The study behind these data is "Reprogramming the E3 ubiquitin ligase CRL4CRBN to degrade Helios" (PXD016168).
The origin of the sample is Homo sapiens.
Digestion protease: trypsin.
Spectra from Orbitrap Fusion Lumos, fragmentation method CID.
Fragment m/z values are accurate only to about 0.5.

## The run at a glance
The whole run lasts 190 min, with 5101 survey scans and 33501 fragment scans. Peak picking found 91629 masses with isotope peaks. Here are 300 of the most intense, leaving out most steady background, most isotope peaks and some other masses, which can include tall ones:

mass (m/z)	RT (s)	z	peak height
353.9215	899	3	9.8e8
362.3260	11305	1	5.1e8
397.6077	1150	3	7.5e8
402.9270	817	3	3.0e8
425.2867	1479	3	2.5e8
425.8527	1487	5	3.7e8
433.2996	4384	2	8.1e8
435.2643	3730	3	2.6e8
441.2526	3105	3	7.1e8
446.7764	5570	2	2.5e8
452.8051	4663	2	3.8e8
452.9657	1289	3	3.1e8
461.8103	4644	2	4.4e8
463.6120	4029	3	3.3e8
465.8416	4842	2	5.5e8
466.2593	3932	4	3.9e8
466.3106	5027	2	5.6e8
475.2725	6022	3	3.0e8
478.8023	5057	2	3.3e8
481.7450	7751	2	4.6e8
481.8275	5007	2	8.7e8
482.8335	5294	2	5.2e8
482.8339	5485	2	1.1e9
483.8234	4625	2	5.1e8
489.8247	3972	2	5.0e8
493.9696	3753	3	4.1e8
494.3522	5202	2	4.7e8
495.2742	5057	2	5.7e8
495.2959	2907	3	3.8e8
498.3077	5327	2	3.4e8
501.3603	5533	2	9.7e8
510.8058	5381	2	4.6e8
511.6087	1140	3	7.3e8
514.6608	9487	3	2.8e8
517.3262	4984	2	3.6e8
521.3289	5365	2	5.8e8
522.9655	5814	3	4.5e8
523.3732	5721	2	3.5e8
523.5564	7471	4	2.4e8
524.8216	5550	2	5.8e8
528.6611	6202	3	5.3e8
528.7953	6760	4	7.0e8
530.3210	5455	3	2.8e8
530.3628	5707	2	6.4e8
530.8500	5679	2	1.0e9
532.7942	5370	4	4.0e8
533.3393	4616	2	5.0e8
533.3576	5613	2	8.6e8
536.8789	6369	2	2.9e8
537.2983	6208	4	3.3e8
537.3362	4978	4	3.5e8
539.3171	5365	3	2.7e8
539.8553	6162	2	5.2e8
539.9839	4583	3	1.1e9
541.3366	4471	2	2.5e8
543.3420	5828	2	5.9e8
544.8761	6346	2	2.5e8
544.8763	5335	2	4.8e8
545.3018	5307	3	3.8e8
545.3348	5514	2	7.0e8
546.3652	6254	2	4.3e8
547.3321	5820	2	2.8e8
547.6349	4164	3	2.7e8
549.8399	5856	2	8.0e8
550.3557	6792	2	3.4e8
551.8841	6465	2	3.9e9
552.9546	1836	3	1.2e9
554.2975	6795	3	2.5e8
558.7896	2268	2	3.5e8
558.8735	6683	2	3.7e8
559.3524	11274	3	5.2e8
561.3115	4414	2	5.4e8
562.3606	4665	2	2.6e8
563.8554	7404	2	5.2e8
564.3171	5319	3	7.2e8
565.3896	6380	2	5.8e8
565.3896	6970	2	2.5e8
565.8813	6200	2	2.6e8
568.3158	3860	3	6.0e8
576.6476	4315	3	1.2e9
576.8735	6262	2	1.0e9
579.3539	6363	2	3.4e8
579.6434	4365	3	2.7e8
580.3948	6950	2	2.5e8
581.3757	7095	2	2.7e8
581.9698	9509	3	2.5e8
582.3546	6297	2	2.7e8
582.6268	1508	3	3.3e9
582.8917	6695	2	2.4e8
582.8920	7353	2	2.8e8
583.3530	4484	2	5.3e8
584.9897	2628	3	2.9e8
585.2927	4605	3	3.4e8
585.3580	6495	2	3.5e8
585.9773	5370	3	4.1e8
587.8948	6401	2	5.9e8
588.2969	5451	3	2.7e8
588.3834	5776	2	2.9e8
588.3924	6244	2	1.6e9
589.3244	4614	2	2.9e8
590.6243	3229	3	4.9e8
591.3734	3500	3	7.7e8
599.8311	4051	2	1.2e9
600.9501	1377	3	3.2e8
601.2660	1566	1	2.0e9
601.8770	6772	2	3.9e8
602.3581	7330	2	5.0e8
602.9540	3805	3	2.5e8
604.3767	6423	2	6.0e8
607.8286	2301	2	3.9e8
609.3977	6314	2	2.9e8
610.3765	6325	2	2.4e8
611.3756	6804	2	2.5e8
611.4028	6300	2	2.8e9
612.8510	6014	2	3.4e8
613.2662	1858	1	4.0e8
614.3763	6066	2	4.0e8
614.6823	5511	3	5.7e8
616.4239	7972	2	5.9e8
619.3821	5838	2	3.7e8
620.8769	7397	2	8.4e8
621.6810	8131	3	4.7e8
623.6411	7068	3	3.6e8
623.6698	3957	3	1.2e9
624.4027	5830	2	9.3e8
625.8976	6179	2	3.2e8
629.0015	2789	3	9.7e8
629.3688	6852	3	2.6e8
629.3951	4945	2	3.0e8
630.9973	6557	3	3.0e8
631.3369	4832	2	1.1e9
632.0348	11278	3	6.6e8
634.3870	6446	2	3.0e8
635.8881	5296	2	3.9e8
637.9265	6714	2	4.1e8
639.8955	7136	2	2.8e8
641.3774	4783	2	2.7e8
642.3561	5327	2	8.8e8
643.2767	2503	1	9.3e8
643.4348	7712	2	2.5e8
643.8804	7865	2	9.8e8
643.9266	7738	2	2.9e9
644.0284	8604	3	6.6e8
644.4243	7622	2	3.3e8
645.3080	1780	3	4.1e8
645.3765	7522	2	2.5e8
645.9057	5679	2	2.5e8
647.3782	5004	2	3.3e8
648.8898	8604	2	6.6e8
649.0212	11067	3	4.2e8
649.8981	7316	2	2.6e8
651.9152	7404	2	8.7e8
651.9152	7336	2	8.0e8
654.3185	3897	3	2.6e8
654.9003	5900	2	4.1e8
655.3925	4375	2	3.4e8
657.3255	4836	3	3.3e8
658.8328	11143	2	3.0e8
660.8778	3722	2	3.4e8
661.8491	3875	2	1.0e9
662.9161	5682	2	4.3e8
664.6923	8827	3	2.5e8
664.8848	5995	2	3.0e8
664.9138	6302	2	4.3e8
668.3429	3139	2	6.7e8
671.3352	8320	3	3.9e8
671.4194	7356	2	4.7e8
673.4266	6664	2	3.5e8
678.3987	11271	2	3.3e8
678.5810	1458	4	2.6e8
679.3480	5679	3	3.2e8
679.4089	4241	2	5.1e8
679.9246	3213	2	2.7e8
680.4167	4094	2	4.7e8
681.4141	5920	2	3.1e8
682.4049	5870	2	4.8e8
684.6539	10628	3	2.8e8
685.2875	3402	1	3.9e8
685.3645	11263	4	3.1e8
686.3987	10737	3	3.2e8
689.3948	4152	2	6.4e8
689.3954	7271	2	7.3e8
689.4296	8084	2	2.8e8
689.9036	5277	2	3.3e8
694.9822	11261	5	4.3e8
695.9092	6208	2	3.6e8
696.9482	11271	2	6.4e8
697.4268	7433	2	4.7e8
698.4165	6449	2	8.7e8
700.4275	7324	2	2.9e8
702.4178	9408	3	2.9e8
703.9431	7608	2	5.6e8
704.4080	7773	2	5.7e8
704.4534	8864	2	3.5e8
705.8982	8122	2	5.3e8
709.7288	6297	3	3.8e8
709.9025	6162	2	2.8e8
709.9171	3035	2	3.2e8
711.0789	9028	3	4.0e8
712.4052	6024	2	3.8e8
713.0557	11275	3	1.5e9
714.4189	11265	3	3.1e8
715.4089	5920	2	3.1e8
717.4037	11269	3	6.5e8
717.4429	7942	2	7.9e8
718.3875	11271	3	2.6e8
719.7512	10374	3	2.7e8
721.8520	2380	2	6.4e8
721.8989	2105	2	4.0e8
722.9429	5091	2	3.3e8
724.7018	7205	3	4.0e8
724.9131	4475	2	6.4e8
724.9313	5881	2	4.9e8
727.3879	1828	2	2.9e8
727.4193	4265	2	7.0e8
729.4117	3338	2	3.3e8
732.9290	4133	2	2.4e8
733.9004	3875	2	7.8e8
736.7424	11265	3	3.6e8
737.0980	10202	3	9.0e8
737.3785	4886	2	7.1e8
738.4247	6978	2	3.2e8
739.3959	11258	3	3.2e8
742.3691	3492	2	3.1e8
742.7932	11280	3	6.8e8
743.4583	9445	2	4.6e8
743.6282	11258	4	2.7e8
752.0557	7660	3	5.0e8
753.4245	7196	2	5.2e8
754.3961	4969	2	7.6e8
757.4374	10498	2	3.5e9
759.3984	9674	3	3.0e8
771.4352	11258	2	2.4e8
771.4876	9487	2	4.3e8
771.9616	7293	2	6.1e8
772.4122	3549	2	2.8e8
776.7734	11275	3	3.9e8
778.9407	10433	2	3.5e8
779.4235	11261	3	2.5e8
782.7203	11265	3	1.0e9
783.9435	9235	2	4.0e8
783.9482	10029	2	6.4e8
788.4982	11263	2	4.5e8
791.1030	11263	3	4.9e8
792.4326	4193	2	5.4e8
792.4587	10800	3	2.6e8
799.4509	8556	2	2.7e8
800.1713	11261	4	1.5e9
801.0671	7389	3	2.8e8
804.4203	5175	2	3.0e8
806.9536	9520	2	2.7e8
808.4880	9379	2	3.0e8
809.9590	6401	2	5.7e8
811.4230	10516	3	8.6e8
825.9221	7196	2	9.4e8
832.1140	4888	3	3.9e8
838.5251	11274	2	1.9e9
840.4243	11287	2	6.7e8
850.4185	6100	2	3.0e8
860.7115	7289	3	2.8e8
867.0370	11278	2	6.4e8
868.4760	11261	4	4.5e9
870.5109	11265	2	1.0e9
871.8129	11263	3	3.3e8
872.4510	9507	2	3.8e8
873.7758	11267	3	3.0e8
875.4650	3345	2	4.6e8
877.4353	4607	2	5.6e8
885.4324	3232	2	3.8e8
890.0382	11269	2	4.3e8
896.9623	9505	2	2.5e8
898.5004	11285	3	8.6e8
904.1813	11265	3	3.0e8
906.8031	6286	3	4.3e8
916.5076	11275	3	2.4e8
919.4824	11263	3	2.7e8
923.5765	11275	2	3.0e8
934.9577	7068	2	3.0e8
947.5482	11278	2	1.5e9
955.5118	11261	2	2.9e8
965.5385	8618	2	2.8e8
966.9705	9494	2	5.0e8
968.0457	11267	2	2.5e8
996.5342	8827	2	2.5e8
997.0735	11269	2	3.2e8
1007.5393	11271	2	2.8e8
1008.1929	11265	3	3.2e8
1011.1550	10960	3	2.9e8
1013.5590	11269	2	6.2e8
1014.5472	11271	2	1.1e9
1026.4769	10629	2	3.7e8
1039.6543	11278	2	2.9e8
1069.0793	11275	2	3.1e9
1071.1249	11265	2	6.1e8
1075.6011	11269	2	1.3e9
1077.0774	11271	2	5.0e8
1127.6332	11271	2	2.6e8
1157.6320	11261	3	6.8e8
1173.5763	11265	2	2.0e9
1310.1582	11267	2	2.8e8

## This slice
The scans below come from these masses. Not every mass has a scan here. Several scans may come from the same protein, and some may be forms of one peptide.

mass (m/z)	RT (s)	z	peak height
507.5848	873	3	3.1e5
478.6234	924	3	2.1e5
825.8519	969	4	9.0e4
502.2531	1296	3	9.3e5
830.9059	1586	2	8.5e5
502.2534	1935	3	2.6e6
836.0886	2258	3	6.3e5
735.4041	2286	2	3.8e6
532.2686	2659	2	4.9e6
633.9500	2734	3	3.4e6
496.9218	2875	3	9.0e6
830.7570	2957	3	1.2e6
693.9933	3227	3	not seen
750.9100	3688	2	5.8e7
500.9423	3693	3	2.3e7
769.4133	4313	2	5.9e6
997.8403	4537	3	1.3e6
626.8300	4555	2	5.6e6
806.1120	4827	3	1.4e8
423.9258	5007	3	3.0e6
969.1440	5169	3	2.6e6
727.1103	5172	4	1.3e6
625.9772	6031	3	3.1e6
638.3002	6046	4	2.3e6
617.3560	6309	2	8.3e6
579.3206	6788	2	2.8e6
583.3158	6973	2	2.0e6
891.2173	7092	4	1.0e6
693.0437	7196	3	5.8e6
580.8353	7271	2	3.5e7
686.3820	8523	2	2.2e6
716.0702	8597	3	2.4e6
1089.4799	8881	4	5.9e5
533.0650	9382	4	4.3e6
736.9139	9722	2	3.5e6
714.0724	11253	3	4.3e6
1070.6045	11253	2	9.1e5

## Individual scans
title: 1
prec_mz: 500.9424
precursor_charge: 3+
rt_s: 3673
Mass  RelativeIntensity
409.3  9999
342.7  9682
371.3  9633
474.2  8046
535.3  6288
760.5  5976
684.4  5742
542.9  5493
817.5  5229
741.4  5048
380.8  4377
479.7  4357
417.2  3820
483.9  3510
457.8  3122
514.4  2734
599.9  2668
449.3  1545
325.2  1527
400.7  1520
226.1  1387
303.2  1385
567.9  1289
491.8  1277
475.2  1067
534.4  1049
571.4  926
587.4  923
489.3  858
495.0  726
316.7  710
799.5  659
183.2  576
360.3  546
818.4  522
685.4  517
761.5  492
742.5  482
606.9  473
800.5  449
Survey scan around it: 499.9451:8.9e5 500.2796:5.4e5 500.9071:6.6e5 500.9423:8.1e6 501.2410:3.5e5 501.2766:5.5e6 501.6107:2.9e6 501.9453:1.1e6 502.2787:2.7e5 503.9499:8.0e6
Best match: [TMT6plex]-ASFPQGPIGGANR [very strong]
What each peak is:
- 316.7: b4^2
- 342.7: y7^2
- 371.3: y8^2
- 409.3: b6^2
- 417.2: y4
- 457.8: b7^2
- 474.2: y5
- 475.2: y5 M+1
- 483.9: y10^2
- 495.0: p-H2O^3
- 514.4: b8^2
- 535.3: b3
- 542.9: b9^2
- 571.4: b10^2
- 587.4: y6
- 606.9: b11^2
- 684.4: y7
- 685.4: y7 M+1
- 741.4: y8
- 760.5: b5
- 761.5: b5 M+1
- 799.5: b6-H2O
- 817.5: b6
- 818.4: b6 M+1

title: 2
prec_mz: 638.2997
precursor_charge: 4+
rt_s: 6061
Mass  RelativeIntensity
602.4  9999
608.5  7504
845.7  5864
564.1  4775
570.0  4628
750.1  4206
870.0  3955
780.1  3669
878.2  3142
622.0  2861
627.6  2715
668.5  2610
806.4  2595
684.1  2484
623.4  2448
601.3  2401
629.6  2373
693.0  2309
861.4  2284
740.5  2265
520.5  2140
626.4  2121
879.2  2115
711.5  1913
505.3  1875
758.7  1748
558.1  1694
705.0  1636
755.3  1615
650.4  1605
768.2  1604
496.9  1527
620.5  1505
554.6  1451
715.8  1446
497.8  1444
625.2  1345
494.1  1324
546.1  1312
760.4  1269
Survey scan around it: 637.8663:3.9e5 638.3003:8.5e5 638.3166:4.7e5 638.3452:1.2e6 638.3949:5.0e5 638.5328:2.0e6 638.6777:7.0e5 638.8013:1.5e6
Best match: [TMT6plex]-DGDGWTPLHAAAHWGVEDAC[Carbamidomethyl]R [strong]
What each peak is:
- 564.1: y15^3
- 650.4: y5
- 711.5: b12^2
- 740.5: y13^2
- 760.4: b5
- 780.1: b13^2
- 806.4: y7
- 845.7: y15^2
- 861.4: b6

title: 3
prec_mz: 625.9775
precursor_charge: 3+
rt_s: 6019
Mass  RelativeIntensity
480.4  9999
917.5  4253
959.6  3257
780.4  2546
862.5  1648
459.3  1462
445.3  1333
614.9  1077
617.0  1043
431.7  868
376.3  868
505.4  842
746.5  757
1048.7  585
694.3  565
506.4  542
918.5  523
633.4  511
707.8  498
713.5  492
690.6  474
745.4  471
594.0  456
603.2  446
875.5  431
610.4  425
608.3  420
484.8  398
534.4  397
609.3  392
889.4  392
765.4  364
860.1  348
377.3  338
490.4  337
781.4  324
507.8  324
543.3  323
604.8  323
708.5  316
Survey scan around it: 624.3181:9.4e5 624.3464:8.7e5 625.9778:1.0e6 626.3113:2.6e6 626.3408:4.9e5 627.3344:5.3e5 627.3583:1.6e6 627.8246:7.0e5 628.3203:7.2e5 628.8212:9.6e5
Best match: [TMT6plex]-C[Carbamidomethyl]GWFHPPANEIYR [very strong]
What each peak is:
- 431.7: y7^2
- 459.3: b5^2
- 480.4: y8^2
- 507.8: b6^2
- 633.4: b3
- 694.3: y5
- 713.5: b10^2
- 765.4: y6
- 780.4: b4
- 781.4: b4 M+1
- 862.5: y7
- 889.4: a5
- 917.5: b5
- 918.5: b5 M+1
- 959.6: y8

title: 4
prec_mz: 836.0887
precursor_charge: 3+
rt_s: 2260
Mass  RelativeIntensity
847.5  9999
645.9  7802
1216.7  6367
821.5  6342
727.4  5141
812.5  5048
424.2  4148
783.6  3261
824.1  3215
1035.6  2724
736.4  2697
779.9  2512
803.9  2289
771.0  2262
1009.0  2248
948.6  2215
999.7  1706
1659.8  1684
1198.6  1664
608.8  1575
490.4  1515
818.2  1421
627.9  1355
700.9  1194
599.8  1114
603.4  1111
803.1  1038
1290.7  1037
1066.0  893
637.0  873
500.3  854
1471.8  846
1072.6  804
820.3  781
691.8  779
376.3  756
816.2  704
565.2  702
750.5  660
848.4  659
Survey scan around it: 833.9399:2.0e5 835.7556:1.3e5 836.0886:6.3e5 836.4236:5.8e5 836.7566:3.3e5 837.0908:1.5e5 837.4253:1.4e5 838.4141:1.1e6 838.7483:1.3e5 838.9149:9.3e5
Best match: [TMT6plex]-HVSTSSDEGSPSASTPM[Oxidation]INK[TMT6plex] [very strong]
What each peak is:
- 376.3: y1
- 424.2: y5^2
- 490.4: y2
- 565.2: b9^2
- 599.8: b10-H2O^2
- 603.4: y3
- 608.8: b10^2
- 637.0: y10-H2O^2
- 645.9: y10^2
- 691.8: b12-H2O^2
- 700.9: b12^2
- 727.4: b13-H2O^2
- 736.4: b13^2
- 750.5: y4
- 771.0: b14-H2O^2
- 779.9: b14^2
- 821.5: b15-H2O^2
- 847.5: y5
- 848.4: y5 M+1
- 948.6: y6
- 1009.0: b18^2
- 1035.6: y7
- 1066.0: b19^2
- 1072.6: b8
- 1198.6: b10-H2O
- 1216.7: b10
- 1290.7: y10
- 1471.8: b13
- 1659.8: b15

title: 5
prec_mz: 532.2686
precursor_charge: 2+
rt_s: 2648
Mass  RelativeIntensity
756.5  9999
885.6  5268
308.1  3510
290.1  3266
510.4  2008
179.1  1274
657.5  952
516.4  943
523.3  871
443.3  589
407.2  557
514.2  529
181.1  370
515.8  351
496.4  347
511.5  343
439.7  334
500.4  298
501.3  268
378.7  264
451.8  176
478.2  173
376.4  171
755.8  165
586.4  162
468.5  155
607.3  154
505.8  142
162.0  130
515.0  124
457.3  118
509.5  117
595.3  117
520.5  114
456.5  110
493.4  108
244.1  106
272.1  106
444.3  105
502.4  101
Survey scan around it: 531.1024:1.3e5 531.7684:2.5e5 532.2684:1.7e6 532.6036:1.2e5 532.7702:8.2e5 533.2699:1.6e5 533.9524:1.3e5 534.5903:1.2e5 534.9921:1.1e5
Best match: [TMT6plex]-INEAVEC[Carbamidomethyl] [very strong]
What each peak is:
- 179.1: y1
- 290.1: y2-H2O
- 308.1: y2
- 407.2: y3
- 523.3: p-H2O^2
- 657.5: b4
- 756.5: b5
- 885.6: b6

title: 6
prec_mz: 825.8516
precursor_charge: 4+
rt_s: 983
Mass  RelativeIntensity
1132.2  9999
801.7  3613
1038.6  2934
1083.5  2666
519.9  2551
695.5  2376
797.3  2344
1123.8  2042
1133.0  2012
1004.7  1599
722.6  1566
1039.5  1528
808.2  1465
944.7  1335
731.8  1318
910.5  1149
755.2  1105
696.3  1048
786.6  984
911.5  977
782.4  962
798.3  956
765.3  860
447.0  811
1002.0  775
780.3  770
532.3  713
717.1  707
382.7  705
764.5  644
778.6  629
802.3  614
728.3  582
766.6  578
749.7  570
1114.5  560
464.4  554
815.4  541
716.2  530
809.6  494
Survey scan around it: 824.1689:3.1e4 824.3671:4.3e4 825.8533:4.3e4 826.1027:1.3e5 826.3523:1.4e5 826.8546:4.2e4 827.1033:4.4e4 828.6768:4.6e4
Best match: [TMT6plex]-QSSYSQQPYNNQGQQQNM[Oxidation]ESSGS[Phospho]QGGR [weak]; or [TMT6plex]-QSSYSQQPYNNQGQQQNM[Oxidation]ESS[Phospho]GSQGGR [very weak]; or [TMT6plex]-QSSYSQQPYNNQGQQQNM[Oxidation]ES[Phospho]SGSQGGR [very weak]
The site of the modification is ambiguous.
What each peak is under the best match:
- 519.9: b7^2
- 532.3: b3
- 695.5: b4
- 696.3: b4 M+1
- 728.3: y7
- 731.8: y13^2
- 764.5: b5-H2O
- 782.4: b5
- 786.6: y14-H2O^2
- 797.3: y8-H2O
- 798.3: y8-H2O M+1
- 801.7: p-H3PO4^4
- 815.4: y8
- 910.5: b6
- 1002.0: y18^2
- 1038.6: b7
- 1039.5: b7 M+1
- 1083.5: y19^2
- 1132.2: y20^2

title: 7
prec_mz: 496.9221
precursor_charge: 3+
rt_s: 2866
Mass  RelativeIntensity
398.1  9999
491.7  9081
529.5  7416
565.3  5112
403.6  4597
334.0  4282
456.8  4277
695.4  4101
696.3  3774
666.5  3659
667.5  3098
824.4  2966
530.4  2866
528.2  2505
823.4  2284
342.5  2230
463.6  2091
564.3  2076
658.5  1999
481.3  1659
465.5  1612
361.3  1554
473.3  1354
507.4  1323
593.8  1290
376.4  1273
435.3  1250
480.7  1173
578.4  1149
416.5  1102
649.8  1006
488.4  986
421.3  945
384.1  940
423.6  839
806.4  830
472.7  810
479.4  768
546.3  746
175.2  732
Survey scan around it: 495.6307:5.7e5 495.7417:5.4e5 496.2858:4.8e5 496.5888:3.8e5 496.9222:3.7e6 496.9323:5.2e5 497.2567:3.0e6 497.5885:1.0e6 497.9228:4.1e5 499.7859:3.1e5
Best match: [TMT6plex]-VSIHQMEMER [very strong]
What each peak is:
- 175.2: y1
- 334.0: b4^2
- 398.1: b5^2
- 416.5: b2
- 435.3: y3
- 463.6: b6^2
- 480.7: y7^2
- 528.2: b7^2 or y8-H2O^2
- 529.5: b3
- 530.4: b3 M+1
- 546.3: y4-H2O
- 564.3: y4
- 666.5: b4
- 695.4: y5
- 806.4: y6-NH3
- 823.4: y6

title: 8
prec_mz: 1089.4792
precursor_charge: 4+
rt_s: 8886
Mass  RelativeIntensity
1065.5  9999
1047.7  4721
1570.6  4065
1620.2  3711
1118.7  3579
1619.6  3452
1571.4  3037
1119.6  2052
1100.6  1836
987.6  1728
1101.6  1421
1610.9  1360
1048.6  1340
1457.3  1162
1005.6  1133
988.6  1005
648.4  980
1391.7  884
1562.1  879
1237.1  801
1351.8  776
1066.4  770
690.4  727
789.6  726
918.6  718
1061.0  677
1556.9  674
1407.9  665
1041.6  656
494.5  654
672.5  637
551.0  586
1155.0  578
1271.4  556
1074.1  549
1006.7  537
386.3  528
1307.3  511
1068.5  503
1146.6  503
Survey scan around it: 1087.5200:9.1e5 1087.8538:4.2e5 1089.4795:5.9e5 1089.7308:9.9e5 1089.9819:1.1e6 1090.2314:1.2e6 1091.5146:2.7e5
Best match: [TMT6plex]-SQSASVESIPEVLEEC[Carbamidomethyl]TSPADHSDS[Phospho]ASVHDMDYVNPR [very weak]; or [TMT6plex]-SQSASVESIPEVLEEC[Carbamidomethyl]TSPADHSDSAS[Phospho]VHDMDYVNPR [very weak]; or [TMT6plex]-SQSASVESIPEVLEEC[Carbamidomethyl]TSPADHS[Phospho]DSASVHDMDYVNPR [very weak]; or [TMT6plex]-SQSASVESIPEVLEEC[Carbamidomethyl]TS[Phospho]PADHSDSASVHDMDYVNPR [very weak]
The site of the modification is ambiguous.
What each peak is under the best match:
- 386.3: y3
- 648.4: y5
- 672.5: b5-H2O
- 690.4: b5
- 789.6: b6
- 918.6: b7
- 987.6: b8-H2O
- 1005.6: b8
- 1006.7: b8 M+1
- 1047.7: y27^3
- 1065.5: p-H3PO4^4
- 1100.6: b9-H2O
- 1118.7: b9
- 1119.6: b9 M+1
- 1146.6: y9
- 1271.4: y22^2
- 1407.9: y25-H3PO4^2
- 1556.9: b13
- 1562.1: y27-H2O^2 or y27-NH3^2
- 1570.6: y13 or y27^2
- 1610.9: y28-NH3^2
- 1619.6: y28^2

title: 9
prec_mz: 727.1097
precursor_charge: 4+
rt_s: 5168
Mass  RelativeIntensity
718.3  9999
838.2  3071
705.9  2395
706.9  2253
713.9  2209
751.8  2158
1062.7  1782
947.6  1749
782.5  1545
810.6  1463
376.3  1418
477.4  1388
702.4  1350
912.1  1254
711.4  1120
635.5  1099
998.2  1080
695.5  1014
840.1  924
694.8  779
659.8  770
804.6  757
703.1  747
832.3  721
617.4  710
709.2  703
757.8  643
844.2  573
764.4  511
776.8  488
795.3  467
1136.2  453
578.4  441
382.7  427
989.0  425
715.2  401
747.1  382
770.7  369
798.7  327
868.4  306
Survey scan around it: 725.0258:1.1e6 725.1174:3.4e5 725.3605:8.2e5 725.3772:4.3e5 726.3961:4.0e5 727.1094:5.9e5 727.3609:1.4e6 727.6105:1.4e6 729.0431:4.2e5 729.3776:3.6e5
Best match: [TMT6plex]-DAPSLEEVEGHVADGSATEM[Oxidation]GTTK[TMT6plex] [very strong]
What each peak is:
- 376.3: y1
- 477.4: y2
- 578.4: y3
- 617.4: y4-H2O
- 635.5: y4
- 695.5: b5-H2O
- 747.1: b12^2
- 764.4: y5-H2O
- 782.5: y5
- 798.7: y21^3
- 840.1: b14^2
- 868.4: b15^2
- 912.1: b16^2
- 947.6: b17^2
- 989.0: b18-H2O^2
- 998.2: b18^2
- 1062.7: b19^2
- 1136.2: b20^2

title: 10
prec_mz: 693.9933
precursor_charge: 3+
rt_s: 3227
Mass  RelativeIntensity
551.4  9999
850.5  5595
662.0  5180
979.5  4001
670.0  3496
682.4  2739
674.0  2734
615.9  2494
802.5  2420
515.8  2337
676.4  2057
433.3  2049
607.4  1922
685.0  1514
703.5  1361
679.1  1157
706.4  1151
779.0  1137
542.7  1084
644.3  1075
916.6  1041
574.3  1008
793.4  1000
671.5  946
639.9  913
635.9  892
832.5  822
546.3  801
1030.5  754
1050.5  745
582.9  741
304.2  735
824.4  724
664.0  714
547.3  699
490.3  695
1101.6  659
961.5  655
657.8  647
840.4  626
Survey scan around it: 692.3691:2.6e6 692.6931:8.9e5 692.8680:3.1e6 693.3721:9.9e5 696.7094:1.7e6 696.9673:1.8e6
Best match: [TMT6plex]-ALC[Carbamidomethyl]EVNNAEGSC[Carbamidomethyl]IEER [very strong]
What each peak is:
- 304.2: y2
- 433.3: y3
- 490.3: y8^2
- 546.3: y4
- 551.4: b8^2
- 582.9: y10^2
- 615.9: b9^2
- 639.9: y11^2
- 644.3: b10^2
- 679.1: b11-H2O^2
- 703.5: b4
- 706.4: y5
- 793.4: y6
- 802.5: b5
- 824.4: b13^2
- 832.5: y7-H2O
- 850.5: y7
- 916.6: b6
- 961.5: y8-H2O
- 979.5: y8
- 1030.5: b7
- 1050.5: y9
- 1101.6: b8

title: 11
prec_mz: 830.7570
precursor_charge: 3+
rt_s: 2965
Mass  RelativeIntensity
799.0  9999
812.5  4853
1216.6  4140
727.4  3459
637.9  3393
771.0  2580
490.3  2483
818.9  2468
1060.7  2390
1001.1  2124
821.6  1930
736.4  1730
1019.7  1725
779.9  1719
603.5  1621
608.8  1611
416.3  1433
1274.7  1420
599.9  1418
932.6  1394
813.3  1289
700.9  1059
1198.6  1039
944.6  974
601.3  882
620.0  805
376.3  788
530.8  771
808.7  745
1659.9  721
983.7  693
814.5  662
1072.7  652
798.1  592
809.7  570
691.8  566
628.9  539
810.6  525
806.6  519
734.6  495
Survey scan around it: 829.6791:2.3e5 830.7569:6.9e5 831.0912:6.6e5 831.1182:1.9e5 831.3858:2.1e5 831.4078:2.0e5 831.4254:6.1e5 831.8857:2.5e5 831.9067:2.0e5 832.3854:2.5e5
Compared with scan 4, this peptide measures about 16.00 Da lighter. The peaks in common include scan 4's b10, b10^2, b13^2, b14^2, b15, y1, y2 and y3. Shifted by that mass, divided by the ion's charge: that scan's b18^2 to 1001.1, y4 to 734.6, y5^2 to 416.3, y6 to 932.6, y7 to 1019.7.
Best match: [TMT6plex]-HVSTSSDEGSPSASTPMINK[TMT6plex] [very strong]
What each peak is:
- 376.3: y1
- 416.3: y5^2
- 490.3: y2
- 599.9: b10-H2O^2
- 603.5: y3
- 608.8: b10^2
- 628.9: y10-H2O^2
- 637.9: y10^2
- 691.8: b12-H2O^2
- 700.9: b12^2 or y12-H2O^2
- 727.4: b13-H2O^2
- 734.6: y4
- 736.4: b13^2
- 771.0: b14-H2O^2
- 779.9: b14^2
- 821.6: b15-H2O^2
- 932.6: y6
- 944.6: b17^2
- 1001.1: b18^2
- 1019.7: y7
- 1198.6: b10-H2O
- 1216.6: b10
- 1274.7: y10
- 1659.9: b15

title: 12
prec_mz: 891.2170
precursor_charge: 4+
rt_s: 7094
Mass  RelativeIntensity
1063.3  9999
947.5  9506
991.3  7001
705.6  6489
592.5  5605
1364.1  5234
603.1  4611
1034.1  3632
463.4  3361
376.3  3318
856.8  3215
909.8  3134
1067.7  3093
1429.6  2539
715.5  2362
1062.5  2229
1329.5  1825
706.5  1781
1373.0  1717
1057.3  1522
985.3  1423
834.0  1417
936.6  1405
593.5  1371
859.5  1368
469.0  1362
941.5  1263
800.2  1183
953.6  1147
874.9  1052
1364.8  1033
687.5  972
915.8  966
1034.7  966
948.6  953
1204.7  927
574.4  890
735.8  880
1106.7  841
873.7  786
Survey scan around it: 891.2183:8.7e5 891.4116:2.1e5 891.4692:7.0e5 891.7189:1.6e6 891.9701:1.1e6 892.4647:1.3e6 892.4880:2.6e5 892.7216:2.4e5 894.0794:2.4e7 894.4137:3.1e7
Best match: TGQEYK[TMT6plex]PGNPPAEIGQNISSNSSASILESK[TMT6plex] [strong]
What each peak is:
- 376.3: y1
- 463.4: y2
- 469.0: b6^2
- 574.4: y3-H2O
- 592.5: y3
- 593.5: y3 M+1
- 603.1: b9^2
- 687.5: y4-H2O
- 705.6: y4
- 706.5: y4 M+1
- 735.8: b12^2
- 800.2: b13^2
- 856.8: b14^2
- 936.6: b6
- 1062.5: b18^2
- 1204.7: b9
- 1329.5: b24^2
- 1373.0: b25^2
- 1429.6: b26^2

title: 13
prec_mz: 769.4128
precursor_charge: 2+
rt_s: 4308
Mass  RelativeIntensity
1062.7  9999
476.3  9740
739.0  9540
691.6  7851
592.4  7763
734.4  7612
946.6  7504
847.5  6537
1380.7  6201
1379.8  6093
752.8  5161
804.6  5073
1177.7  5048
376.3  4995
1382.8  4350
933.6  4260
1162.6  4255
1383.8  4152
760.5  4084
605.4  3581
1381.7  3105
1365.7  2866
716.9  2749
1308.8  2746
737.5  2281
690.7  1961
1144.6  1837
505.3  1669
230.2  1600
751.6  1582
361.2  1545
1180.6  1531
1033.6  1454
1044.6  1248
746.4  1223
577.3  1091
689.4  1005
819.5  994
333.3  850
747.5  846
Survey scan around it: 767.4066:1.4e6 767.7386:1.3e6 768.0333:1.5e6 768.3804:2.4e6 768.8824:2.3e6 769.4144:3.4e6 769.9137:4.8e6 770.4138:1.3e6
Best match: [TMT6plex]-MDEEIVSEK[TMT6plex] [very strong]
What each peak is:
- 333.3: a1
- 361.2: b1
- 376.3: y1
- 476.3: b2
- 505.3: y2
- 577.3: a3
- 592.4: y3
- 605.4: b3
- 691.6: y4
- 734.4: b4
- 760.5: p-H2O^2
- 804.6: y5
- 819.5: a5
- 847.5: b5
- 933.6: y6
- 946.6: b6
- 1033.6: b7
- 1044.6: y7-H2O
- 1062.7: y7
- 1144.6: b8-H2O
- 1162.6: b8
- 1177.7: y8

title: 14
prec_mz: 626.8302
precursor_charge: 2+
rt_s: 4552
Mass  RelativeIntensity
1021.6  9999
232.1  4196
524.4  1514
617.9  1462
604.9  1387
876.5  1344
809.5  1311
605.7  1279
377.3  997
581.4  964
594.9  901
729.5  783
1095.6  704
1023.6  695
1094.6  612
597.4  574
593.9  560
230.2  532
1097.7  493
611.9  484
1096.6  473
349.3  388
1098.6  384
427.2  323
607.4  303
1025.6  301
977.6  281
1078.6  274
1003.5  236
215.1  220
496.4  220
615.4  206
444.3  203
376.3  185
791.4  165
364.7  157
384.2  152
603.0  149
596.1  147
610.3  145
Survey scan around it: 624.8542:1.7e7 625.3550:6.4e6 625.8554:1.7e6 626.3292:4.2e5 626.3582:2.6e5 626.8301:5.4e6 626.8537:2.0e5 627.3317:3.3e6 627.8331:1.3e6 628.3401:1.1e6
Best match: [TMT6plex]-FFTPSPDGR [very strong]
What each peak is:
- 215.1: y2-NH3
- 232.1: y2
- 349.3: a1
- 377.3: b1
- 427.2: y4-NH3
- 444.3: y4
- 496.4: a2
- 524.4: b2
- 597.4: a3
- 607.4: b3-H2O
- 610.3: y6-H2O
- 617.9: p-H2O^2
- 729.5: y7
- 791.4: b5-H2O
- 809.5: b5
- 876.5: y8
- 1003.5: b7-H2O
- 1021.6: b7
- 1078.6: b8

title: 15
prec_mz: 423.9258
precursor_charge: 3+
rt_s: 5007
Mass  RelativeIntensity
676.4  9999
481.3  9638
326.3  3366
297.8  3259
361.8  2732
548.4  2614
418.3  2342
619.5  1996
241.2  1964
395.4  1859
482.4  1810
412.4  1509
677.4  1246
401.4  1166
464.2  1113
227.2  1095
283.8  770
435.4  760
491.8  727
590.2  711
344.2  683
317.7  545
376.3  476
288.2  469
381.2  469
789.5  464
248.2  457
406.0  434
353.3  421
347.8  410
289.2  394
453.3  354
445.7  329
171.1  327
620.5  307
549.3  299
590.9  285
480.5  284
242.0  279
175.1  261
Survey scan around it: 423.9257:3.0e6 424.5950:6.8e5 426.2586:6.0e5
Best match: [TMT6plex]-NHLGAFLIR [very strong]
What each peak is:
- 175.1: y1
- 241.2: b2^2
- 288.2: y2
- 297.8: b3^2
- 326.3: b4^2
- 344.2: b1
- 361.8: b5^2
- 395.4: y7^2
- 401.4: y3
- 418.3: p-H2O^3
- 435.4: b6^2
- 453.3: a2
- 464.2: b2-NH3 or y8^2
- 481.3: b2
- 482.4: b2 M+1
- 491.8: b7^2
- 548.4: y4
- 549.3: y4 M+1
- 619.5: y5
- 620.5: y5 M+1
- 676.4: y6
- 677.4: y6 M+1
- 789.5: y7

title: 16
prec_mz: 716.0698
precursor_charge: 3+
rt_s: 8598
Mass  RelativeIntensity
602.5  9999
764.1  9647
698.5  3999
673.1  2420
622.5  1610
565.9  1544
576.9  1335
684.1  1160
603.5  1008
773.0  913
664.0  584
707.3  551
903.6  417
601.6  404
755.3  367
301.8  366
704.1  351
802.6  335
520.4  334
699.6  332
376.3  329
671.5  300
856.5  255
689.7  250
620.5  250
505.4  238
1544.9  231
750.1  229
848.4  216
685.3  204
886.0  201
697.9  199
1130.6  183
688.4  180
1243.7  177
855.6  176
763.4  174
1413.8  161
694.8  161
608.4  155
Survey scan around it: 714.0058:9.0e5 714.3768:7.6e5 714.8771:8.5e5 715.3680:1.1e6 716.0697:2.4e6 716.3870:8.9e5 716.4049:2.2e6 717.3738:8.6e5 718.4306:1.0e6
Best match: [TMT6plex]-TLNLGQNC[Carbamidomethyl]ITSLPEK[TMT6plex] [very strong]
What each peak is:
- 301.8: y3^2
- 376.3: y1
- 505.4: y2
- 565.9: b8^2
- 602.5: y3
- 603.5: y3 M+1
- 622.5: b9^2
- 664.0: b10-H2O^2
- 671.5: b4
- 673.1: b10^2
- 698.5: y4-NH3
- 699.6: y4-NH3 M+1
- 764.1: b12-H2O^2
- 773.0: b12^2
- 802.6: y5
- 856.5: b6
- 886.0: b14^2
- 903.6: y6
- 1130.6: b8
- 1243.7: b9
- 1413.8: b11-H2O
- 1544.9: b12

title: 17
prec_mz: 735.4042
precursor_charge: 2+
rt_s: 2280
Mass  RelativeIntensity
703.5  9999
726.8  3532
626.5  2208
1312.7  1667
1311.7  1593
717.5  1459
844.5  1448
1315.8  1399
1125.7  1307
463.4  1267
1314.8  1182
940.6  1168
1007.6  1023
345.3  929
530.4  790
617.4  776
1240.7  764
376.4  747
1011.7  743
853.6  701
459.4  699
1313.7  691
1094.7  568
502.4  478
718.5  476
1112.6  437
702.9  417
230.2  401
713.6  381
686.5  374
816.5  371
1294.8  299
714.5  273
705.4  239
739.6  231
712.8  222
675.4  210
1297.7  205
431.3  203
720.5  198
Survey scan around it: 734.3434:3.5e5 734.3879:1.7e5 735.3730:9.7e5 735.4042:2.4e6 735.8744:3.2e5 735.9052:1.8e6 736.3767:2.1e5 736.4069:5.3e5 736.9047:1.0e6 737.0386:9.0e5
Best match: [TMT6plex]-DNASNIYSK[TMT6plex] [very strong]
What each peak is:
- 345.3: b1
- 376.4: y1
- 431.3: a2
- 459.4: b2
- 463.4: y2
- 502.4: a3
- 530.4: b3
- 617.4: b4
- 626.5: y3
- 703.5: a5
- 713.6: b5-H2O
- 726.8: p-H2O^2
- 739.6: y4
- 816.5: a6
- 844.5: b6
- 853.6: y5
- 940.6: y6
- 1007.6: b7
- 1011.7: y7
- 1094.7: b8
- 1125.7: y8

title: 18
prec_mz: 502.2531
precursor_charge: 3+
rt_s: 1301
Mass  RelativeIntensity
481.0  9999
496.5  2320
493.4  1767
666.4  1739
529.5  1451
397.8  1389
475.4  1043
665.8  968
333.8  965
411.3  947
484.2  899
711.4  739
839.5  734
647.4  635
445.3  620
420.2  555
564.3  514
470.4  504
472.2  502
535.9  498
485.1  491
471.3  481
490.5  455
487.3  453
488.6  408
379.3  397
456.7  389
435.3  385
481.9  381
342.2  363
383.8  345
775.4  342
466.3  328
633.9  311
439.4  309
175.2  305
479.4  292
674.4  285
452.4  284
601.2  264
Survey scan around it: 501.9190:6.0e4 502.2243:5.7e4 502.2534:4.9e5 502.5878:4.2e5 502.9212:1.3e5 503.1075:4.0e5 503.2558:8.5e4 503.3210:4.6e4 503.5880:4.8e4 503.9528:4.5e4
Compared with scan 7, this peptide measures about 15.99 Da heavier. Recurring here: scan 7's b3, b4^2, b5^2, y1, y3 and y4. Moved by the same mass: scan 7's y5 to 711.4, y6 to 839.5.
Best match: [TMT6plex]-VSIHQM[Oxidation]EMER [very strong]
What each peak is:
- 175.2: y1
- 333.8: b4^2
- 397.8: b5^2
- 411.3: y6-H2O^2
- 420.2: y6^2
- 435.3: y3
- 496.5: p-H2O^3
- 529.5: b3
- 535.9: b7^2
- 564.3: y4
- 665.8: b9^2
- 711.4: y5
- 839.5: y6

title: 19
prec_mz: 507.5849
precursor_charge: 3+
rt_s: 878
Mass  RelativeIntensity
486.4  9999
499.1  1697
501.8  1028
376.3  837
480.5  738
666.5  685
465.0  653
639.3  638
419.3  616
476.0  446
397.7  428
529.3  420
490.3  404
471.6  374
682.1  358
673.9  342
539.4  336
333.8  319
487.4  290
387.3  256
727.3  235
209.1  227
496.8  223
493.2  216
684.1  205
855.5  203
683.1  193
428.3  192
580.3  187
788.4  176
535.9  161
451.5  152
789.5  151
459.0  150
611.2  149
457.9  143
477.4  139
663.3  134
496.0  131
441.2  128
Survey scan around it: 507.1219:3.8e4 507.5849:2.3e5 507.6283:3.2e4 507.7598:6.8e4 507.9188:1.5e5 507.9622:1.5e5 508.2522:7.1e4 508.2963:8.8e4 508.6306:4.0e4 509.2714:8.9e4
Against scan 18, the neutral mass is about 16.00 Da heavier. Shared peaks include that scan's b3, b4^2 and b5^2. Shifted by that mass, divided by the ion's charge: scan 18's b9^2 to 673.9, y5 to 727.3, y6 to 855.5.
Best match: [TMT6plex]-VSIHQM[Oxidation]EM[Oxidation]ER [very strong]
What each peak is:
- 333.8: b4^2
- 397.7: b5^2
- 471.6: b6^2
- 496.8: y7^2
- 501.8: p-H2O^3
- 529.3: b3
- 666.5: b4
- 673.9: b9^2
- 727.3: y5
- 855.5: y6

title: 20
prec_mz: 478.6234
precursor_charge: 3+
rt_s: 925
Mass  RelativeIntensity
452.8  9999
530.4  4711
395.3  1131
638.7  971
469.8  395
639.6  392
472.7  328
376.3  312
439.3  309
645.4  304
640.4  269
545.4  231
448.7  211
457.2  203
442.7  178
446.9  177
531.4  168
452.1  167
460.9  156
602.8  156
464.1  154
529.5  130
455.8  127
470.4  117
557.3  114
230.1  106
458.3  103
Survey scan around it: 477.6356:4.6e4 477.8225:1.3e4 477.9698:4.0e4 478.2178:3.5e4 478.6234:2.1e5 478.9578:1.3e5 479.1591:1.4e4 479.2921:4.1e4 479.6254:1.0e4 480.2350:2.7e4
Best match: [TMT6plex]-SK[TMT6plex]DDPGK[TMT6plex] [weak]
What each peak is:
- 376.3: y1
- 395.3: b3^2
- 452.8: b4^2
- 530.4: y3
- 531.4: y3 M+1
- 645.4: y4

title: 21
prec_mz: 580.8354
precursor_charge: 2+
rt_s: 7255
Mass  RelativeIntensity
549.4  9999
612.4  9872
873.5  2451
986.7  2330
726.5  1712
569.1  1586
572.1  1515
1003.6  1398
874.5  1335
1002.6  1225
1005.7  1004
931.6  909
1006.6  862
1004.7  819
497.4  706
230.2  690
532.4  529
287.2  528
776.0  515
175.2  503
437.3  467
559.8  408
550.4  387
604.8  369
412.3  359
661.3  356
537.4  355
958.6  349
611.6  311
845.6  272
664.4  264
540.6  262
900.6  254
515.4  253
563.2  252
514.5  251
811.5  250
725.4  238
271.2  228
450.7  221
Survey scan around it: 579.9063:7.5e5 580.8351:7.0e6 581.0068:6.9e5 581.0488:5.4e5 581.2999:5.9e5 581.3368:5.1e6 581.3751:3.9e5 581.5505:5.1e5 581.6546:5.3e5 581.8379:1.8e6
Best match: [TMT6plex]-GPLDNFLR [very strong]
What each peak is:
- 175.2: y1
- 271.2: y2-NH3
- 287.2: b1
- 497.4: b3
- 532.4: y4-NH3
- 549.4: y4
- 550.4: y4 M+1
- 572.1: p-H2O^2
- 612.4: b4
- 664.4: y5
- 726.5: b5
- 845.6: a6
- 873.5: b6
- 874.5: y7
- 958.6: a7
- 986.7: b7

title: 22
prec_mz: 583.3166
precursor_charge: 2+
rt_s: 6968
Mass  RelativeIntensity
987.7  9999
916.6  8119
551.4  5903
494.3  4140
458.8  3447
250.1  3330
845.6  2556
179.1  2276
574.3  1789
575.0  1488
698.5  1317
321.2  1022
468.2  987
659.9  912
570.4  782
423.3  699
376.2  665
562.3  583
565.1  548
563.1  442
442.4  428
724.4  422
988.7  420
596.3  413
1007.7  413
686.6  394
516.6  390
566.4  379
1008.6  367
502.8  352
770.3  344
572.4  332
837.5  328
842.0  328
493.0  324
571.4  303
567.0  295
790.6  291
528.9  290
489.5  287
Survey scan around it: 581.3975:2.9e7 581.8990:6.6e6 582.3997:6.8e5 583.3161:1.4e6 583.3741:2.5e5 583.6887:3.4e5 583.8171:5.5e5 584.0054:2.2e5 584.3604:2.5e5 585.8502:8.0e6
Best match: [TMT6plex]-VLQQFAAC[Carbamidomethyl] [very strong]
What each peak is:
- 179.1: y1
- 250.1: y2
- 321.2: y3
- 442.4: b2
- 468.2: y4
- 570.4: b3
- 571.4: b3 M+1
- 574.3: p-H2O^2
- 596.3: y5
- 698.5: b4
- 724.4: y6
- 837.5: y7
- 845.6: b5
- 916.6: b6
- 987.7: b7
- 988.7: b7 M+1

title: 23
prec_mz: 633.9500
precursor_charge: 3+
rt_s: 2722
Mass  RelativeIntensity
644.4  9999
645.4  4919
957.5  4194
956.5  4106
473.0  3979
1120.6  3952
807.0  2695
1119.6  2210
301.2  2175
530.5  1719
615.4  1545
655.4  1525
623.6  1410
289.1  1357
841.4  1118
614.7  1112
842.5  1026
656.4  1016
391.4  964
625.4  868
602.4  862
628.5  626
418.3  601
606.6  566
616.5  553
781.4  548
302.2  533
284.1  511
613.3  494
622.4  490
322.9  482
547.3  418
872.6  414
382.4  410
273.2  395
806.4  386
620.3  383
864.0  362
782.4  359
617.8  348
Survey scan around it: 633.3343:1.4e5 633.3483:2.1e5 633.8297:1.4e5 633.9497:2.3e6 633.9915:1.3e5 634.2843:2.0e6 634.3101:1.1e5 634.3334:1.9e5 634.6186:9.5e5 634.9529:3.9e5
Best match: [TMT6plex]-FYDADDYHPEENR [very strong]
What each peak is:
- 289.1: y2
- 322.9: y5^2
- 382.4: y6-H2O^2
- 391.4: y6^2
- 418.3: y3
- 473.0: y7^2
- 530.5: y8^2
- 547.3: y4
- 623.6: y10^2
- 644.4: y5
- 645.4: y5 M+1
- 655.4: b3
- 781.4: y6
- 782.4: y6 M+1
- 806.4: b11^2
- 841.4: b5
- 956.5: b6
- 1119.6: b7

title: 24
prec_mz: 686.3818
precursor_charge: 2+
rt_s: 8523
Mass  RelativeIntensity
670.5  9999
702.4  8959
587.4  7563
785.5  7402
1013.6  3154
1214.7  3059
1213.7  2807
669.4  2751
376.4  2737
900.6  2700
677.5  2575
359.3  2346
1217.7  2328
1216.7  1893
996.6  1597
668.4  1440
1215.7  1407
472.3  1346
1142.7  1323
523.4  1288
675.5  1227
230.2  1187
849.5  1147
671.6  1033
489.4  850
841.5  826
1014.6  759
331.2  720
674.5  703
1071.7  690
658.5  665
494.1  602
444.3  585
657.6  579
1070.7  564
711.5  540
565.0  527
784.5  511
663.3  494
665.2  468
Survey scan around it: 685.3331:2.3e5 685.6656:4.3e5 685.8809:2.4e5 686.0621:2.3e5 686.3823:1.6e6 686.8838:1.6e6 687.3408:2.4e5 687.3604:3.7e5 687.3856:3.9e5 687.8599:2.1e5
Best match: [TMT6plex]-EIDDFFK[TMT6plex] [very strong]
What each peak is:
- 331.2: a1
- 359.3: b1
- 376.4: y1
- 444.3: a2
- 472.3: b2
- 523.4: y2
- 587.4: b3
- 670.5: y3
- 671.6: y3 M+1
- 674.5: a4
- 677.5: p-H2O^2
- 702.4: b4
- 785.5: y4
- 849.5: b5
- 900.6: y5
- 996.6: b6
- 1013.6: y6
- 1014.6: y6 M+1

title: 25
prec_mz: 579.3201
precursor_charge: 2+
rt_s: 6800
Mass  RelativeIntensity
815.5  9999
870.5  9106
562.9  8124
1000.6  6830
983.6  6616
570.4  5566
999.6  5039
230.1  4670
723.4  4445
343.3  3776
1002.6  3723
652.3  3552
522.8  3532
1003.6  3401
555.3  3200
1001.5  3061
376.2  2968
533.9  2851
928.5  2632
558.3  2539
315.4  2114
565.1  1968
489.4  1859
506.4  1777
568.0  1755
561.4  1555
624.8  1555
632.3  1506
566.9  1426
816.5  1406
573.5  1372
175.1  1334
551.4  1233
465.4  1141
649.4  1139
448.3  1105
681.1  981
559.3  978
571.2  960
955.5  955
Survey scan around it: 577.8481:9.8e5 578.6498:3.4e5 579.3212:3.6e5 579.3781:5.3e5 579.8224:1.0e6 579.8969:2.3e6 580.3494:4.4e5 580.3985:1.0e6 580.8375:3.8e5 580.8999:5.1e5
Best match: [TMT6plex]-LYGC[Carbamidomethyl]FLR [very strong]
What each peak is:
- 175.1: y1
- 315.4: a1
- 343.3: b1
- 489.4: b2-NH3
- 506.4: b2
- 570.4: p-H2O^2
- 652.3: y5
- 723.4: b4
- 815.5: y6
- 816.5: y6 M+1
- 870.5: b5
- 955.5: a6
- 983.6: b6

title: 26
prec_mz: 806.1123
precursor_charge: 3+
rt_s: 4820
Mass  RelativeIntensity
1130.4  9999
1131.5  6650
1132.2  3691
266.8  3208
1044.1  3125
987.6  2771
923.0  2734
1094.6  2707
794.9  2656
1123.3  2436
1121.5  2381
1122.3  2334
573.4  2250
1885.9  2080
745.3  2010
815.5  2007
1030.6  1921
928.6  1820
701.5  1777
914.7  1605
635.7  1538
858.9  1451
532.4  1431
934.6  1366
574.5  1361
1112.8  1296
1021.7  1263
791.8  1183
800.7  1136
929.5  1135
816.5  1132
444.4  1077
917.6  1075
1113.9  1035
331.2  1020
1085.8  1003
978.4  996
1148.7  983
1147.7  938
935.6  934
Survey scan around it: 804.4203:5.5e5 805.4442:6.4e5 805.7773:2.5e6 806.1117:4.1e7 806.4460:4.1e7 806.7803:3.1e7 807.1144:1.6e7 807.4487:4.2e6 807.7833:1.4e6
Best match: [TMT6plex]-TIEQNINNLNVSEADRK[TMT6plex] [very strong]
What each peak is:
- 266.8: y2^2
- 331.2: b1
- 444.4: b2
- 532.4: y2
- 573.4: b3
- 635.7: b9^2
- 701.5: b4
- 745.3: y11^2
- 815.5: b5
- 816.5: b5 M+1
- 858.9: y13^2
- 917.6: y6-NH3
- 923.0: y14^2
- 928.6: b6
- 929.5: b6 M+1
- 934.6: y6
- 935.6: y6 M+1
- 1147.7: y8

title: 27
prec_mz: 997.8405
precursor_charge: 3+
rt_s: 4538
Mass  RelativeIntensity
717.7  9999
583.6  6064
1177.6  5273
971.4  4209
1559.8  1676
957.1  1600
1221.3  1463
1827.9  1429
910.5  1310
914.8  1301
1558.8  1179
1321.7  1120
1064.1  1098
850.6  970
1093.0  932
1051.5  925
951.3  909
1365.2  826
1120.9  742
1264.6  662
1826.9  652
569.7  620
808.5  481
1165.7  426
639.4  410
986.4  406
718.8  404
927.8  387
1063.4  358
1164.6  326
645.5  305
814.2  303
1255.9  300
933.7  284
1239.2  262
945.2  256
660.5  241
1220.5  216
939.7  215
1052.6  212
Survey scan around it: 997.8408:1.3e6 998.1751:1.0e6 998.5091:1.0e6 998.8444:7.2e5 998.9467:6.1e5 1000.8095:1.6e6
Best match: [TMT6plex]-TGQEYK[TMT6plex]PGNPPAEIGQNISSNSSAS [very strong]
What each peak is:
- 583.6: b6^2
- 639.4: y7
- 645.5: b4
- 660.5: b8^2
- 717.7: b9^2
- 808.5: b5
- 914.8: b13^2
- 971.4: b14^2
- 1051.5: y11
- 1052.6: y11 M+1
- 1093.0: y20^2
- 1120.9: b17^2
- 1164.6: y12
- 1165.7: b6
- 1177.6: b18^2
- 1365.2: b22^2
- 1558.8: y16
- 1826.9: y19
- 1827.9: b13

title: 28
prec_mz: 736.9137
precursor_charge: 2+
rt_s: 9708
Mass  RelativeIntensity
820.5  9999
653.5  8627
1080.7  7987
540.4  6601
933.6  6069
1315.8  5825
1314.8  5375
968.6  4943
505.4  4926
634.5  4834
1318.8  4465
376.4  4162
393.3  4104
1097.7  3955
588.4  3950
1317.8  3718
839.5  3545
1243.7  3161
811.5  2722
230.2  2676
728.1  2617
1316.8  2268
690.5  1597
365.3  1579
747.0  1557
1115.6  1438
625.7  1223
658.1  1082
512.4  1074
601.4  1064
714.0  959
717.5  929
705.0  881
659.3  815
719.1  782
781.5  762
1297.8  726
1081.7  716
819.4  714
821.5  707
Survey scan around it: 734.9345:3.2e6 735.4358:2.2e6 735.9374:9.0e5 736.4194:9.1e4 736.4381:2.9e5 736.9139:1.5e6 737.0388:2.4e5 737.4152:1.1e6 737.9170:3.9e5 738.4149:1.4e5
Best match: [TMT6plex]-YFLWEEK[TMT6plex] [very strong]
What each peak is:
- 365.3: a1
- 376.4: y1
- 393.3: b1
- 505.4: y2
- 512.4: a2
- 540.4: b2
- 634.5: y3
- 653.5: b3
- 728.1: p-H2O^2
- 811.5: a4
- 820.5: y4
- 839.5: b4
- 933.6: y5
- 968.6: b5
- 1080.7: y6
- 1081.7: y6 M+1
- 1097.7: b6

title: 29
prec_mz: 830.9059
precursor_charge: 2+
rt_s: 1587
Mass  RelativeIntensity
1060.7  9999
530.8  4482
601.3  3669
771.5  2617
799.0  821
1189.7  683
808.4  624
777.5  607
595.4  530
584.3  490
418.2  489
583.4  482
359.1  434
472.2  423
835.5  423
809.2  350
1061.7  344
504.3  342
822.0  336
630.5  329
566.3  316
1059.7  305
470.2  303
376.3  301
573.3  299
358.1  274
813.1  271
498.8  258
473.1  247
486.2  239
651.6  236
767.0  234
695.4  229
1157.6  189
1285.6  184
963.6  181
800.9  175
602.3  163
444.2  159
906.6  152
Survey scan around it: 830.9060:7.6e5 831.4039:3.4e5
Best match: DQDLEPGAPSM[Oxidation]GAK[TMT6plex] [very strong]
What each peak is:
- 359.1: b3
- 376.3: y1
- 472.2: b4
- 486.2: y3-H2O
- 504.3: y3
- 530.8: y9^2
- 573.3: a5
- 583.4: b5-H2O
- 584.3: b5-NH3
- 595.4: y10^2
- 601.3: b5
- 602.3: b5 M+1
- 651.6: y4
- 808.4: b8-H2O
- 822.0: p-H2O^2
- 835.5: y6
- 1060.7: y9
- 1061.7: y9 M+1
- 1157.6: b11
- 1189.7: y10

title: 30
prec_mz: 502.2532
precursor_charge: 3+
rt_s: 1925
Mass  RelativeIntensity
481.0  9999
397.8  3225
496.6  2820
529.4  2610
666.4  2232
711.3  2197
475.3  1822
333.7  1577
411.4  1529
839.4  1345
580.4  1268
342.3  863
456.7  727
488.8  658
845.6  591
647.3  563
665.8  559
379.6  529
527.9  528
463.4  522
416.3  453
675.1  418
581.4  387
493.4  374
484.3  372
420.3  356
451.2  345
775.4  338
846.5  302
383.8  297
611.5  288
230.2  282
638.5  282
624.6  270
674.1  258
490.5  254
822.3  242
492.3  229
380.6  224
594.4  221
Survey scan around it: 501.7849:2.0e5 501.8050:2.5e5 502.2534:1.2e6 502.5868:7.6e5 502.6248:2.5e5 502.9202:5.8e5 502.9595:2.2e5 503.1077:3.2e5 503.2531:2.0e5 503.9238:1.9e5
The same precursor as scan 18, but 10 min later. A modification may sit on another residue here, which would move the fragments between the two sites. The peaks in common include scan 18's b3, b4^2, b5^2, y5, y6 and y6^2.
Best match: [TMT6plex]-VSIHQMEM[Oxidation]ER [very strong]
What each peak is:
- 333.7: b4^2
- 397.8: b5^2
- 411.4: y6-H2O^2
- 416.3: b2
- 420.3: y6^2
- 451.2: y3
- 463.4: b6^2
- 488.8: y7^2
- 496.6: p-H2O^3
- 527.9: b7^2
- 529.4: b3
- 580.4: y4 or y9-NH3^2
- 666.4: b4
- 711.3: y5
- 822.3: y6-NH3
- 839.4: y6

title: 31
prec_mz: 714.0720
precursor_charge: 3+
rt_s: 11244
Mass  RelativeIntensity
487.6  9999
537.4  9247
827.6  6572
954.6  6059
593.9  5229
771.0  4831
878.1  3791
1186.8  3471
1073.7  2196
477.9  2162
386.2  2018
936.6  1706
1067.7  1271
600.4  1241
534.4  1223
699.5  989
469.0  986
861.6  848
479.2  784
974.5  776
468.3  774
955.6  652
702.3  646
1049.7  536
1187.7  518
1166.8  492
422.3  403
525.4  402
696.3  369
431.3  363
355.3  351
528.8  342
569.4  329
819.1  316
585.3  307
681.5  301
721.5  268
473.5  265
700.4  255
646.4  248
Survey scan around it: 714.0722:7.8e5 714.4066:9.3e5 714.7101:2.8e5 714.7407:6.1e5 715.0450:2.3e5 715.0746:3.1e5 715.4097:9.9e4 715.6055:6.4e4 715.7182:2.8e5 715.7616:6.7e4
Best match: [TMT6plex]-TSPMTNLVLPSAVLTPNR [very strong]
What each peak is:
- 386.2: y3
- 469.0: y9-H2O^2
- 477.9: y9^2
- 525.4: y10-H2O^2
- 534.4: y10^2
- 537.4: b8^2
- 593.9: b9^2
- 600.4: y5
- 646.4: b4
- 681.5: y6-H2O
- 699.5: y6
- 700.4: y6 M+1
- 721.5: b12^2
- 771.0: b13^2
- 827.6: b14^2
- 861.6: b6
- 878.1: b15^2
- 936.6: y9-H2O
- 954.6: y9
- 955.6: y9 M+1
- 1049.7: y10-H2O
- 1067.7: y10
- 1073.7: b8
- 1166.8: y11
- 1186.8: b9
- 1187.7: b9 M+1

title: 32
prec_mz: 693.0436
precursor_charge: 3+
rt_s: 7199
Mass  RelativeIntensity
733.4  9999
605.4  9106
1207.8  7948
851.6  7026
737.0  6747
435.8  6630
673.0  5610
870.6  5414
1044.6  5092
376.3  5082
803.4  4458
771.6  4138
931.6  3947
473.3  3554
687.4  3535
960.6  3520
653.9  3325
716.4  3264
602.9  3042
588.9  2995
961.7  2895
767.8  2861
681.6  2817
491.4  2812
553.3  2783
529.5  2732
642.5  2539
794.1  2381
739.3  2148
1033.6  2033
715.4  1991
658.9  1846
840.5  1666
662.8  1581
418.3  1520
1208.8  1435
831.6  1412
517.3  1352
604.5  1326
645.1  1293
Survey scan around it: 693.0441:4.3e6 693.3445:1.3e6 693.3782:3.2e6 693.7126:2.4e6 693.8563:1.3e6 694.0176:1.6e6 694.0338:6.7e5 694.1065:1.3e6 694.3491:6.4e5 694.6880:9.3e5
Best match: [TMT6plex]-SVILEC[Carbamidomethyl]LYHQNDK[TMT6plex] [very strong]
What each peak is:
- 376.3: y1
- 435.8: y5^2
- 491.4: y2
- 517.3: y6^2 or y10^3
- 529.5: b3
- 604.5: b8^2
- 605.4: y3
- 642.5: b4
- 645.1: y8-H2O^2
- 653.9: y8^2
- 673.0: b9^2
- 687.4: p-H2O^3
- 715.4: y4-H2O
- 733.4: y4
- 737.0: b10^2
- 771.6: b5
- 794.1: b11^2
- 831.6: y11^2
- 851.6: b12^2
- 870.6: y5
- 931.6: b6
- 1033.6: y6
- 1044.6: b7
- 1207.8: b8
- 1208.8: b8 M+1

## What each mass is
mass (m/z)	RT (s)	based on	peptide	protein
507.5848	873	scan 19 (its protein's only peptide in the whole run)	[TMT6plex]-VSIHQM[Oxidation]EM[Oxidation]ER	GINS4 (rests on one peptide)
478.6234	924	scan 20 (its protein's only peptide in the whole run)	[TMT6plex]-SK[TMT6plex]DDPGK[TMT6plex] (uncertain)	FOXJ3, if the peptide is right (rests on one peptide)
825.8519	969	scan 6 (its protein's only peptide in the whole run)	[TMT6plex]-QSSYSQQPYNNQGQQQNM[Oxidation]ESSGS[Phospho]QGGR (site uncertain)	TAF15 (rests on one peptide)
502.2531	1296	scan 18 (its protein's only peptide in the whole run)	[TMT6plex]-VSIHQM[Oxidation]EMER	GINS4 (rests on one peptide)
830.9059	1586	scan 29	DQDLEPGAPSM[Oxidation]GAK[TMT6plex]	EPRS1
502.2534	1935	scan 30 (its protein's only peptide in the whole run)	[TMT6plex]-VSIHQMEM[Oxidation]ER	GINS4 (rests on one peptide)
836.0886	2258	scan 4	[TMT6plex]-HVSTSSDEGSPSASTPM[Oxidation]INK[TMT6plex]	LRRC8D
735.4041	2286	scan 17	[TMT6plex]-DNASNIYSK[TMT6plex]	GOLGA5
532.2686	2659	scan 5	[TMT6plex]-INEAVEC[Carbamidomethyl]	EPRS1
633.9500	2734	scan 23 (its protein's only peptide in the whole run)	[TMT6plex]-FYDADDYHPEENR	IDNK (rests on one peptide)
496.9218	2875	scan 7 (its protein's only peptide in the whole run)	[TMT6plex]-VSIHQMEMER	GINS4 (rests on one peptide)
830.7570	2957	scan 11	[TMT6plex]-HVSTSSDEGSPSASTPMINK[TMT6plex]	LRRC8D
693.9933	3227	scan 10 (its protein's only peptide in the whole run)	[TMT6plex]-ALC[Carbamidomethyl]EVNNAEGSC[Carbamidomethyl]IEER	BDP1 (rests on one peptide)
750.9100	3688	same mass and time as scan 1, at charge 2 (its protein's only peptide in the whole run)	[TMT6plex]-ASFPQGPIGGANR	LYPLA1 (rests on one peptide)
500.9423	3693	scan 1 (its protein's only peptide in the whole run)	[TMT6plex]-ASFPQGPIGGANR	LYPLA1 (rests on one peptide)
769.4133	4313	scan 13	[TMT6plex]-MDEEIVSEK[TMT6plex]	SLC9A6
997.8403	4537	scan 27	[TMT6plex]-TGQEYK[TMT6plex]PGNPPAEIGQNISSNSSAS	EPRS1
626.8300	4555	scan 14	[TMT6plex]-FFTPSPDGR	KAT6A (or a close relative)
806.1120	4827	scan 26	[TMT6plex]-TIEQNINNLNVSEADRK[TMT6plex]	NCAPH
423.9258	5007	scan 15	[TMT6plex]-NHLGAFLIR	GRAP (or a close relative)
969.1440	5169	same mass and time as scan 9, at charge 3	[TMT6plex]-DAPSLEEVEGHVADGSATEM[Oxidation]GTTK[TMT6plex]	NCAPH
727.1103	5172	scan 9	[TMT6plex]-DAPSLEEVEGHVADGSATEM[Oxidation]GTTK[TMT6plex]	NCAPH
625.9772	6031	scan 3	[TMT6plex]-C[Carbamidomethyl]GWFHPPANEIYR	KAT6A (or a close relative)
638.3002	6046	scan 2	[TMT6plex]-DGDGWTPLHAAAHWGVEDAC[Carbamidomethyl]R	PPP1R12C (or a close relative)
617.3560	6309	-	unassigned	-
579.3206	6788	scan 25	[TMT6plex]-LYGC[Carbamidomethyl]FLR	ANAPC2
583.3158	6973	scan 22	[TMT6plex]-VLQQFAAC[Carbamidomethyl]	CHAF1A
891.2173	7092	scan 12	TGQEYK[TMT6plex]PGNPPAEIGQNISSNSSASILESK[TMT6plex]	EPRS1
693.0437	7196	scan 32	[TMT6plex]-SVILEC[Carbamidomethyl]LYHQNDK[TMT6plex]	KAT6A
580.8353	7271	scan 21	[TMT6plex]-GPLDNFLR	CHAF1A
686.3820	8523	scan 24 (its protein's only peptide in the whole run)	[TMT6plex]-EIDDFFK[TMT6plex]	UBE3B (rests on one peptide)
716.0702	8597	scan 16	[TMT6plex]-TLNLGQNC[Carbamidomethyl]ITSLPEK[TMT6plex]	LRRC8D
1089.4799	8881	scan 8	[TMT6plex]-SQSASVESIPEVLEEC[Carbamidomethyl]TSPADHSDS[Phospho]ASVHDMDYVNPR (site uncertain)	GBF1
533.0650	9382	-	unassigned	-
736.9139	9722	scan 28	[TMT6plex]-YFLWEEK[TMT6plex]	GRAP
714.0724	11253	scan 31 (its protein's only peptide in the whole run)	[TMT6plex]-TSPMTNLVLPSAVLTPNR	WDSUB1 (rests on one peptide)
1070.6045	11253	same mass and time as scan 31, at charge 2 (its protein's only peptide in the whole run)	[TMT6plex]-TSPMTNLVLPSAVLTPNR	WDSUB1 (rests on one peptide)

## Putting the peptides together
- Scans 3, 14 and 32: 3 peptides of Histone acetyltransferase KAT6A (KAT6A, Q92794). These scans cover residues 416-424, 560-572 and 697-709 of its 2004 residues. 2 of the peptides could also come from a close relative.
- Scans 4, 11 and 16: 2 peptides of Volume-regulated anion channel subunit LRRC8D (LRRC8D, Q7L1W4). These scans cover residues 237-256 and 779-793 of its 858 residues.
- Scans 5, 12, 27 and 29: 4 peptides of Bifunctional glutamate/proline--tRNA ligase (EPRS1, P07814). These scans cover residues 795-824, 850-856 and 1464-1477 of its 1512 residues.
- Scans 9 and 26: 2 peptides of Condensin complex subunit 2 (NCAPH, Q15003). These scans cover residues 186-209 and 222-238 of its 741 residues.
- Scans 15 and 28: 2 peptides of GRB2-related adapter protein (GRAP, Q13588). These scans cover residues 78-86 and 118-124 of its 217 residues. 1 of the peptides could also come from a close relative.
- Scans 21 and 22: 2 peptides of Chromatin assembly factor 1 subunit A (CHAF1A, Q13111). These scans cover residues 96-103 and 703-710 of its 956 residues.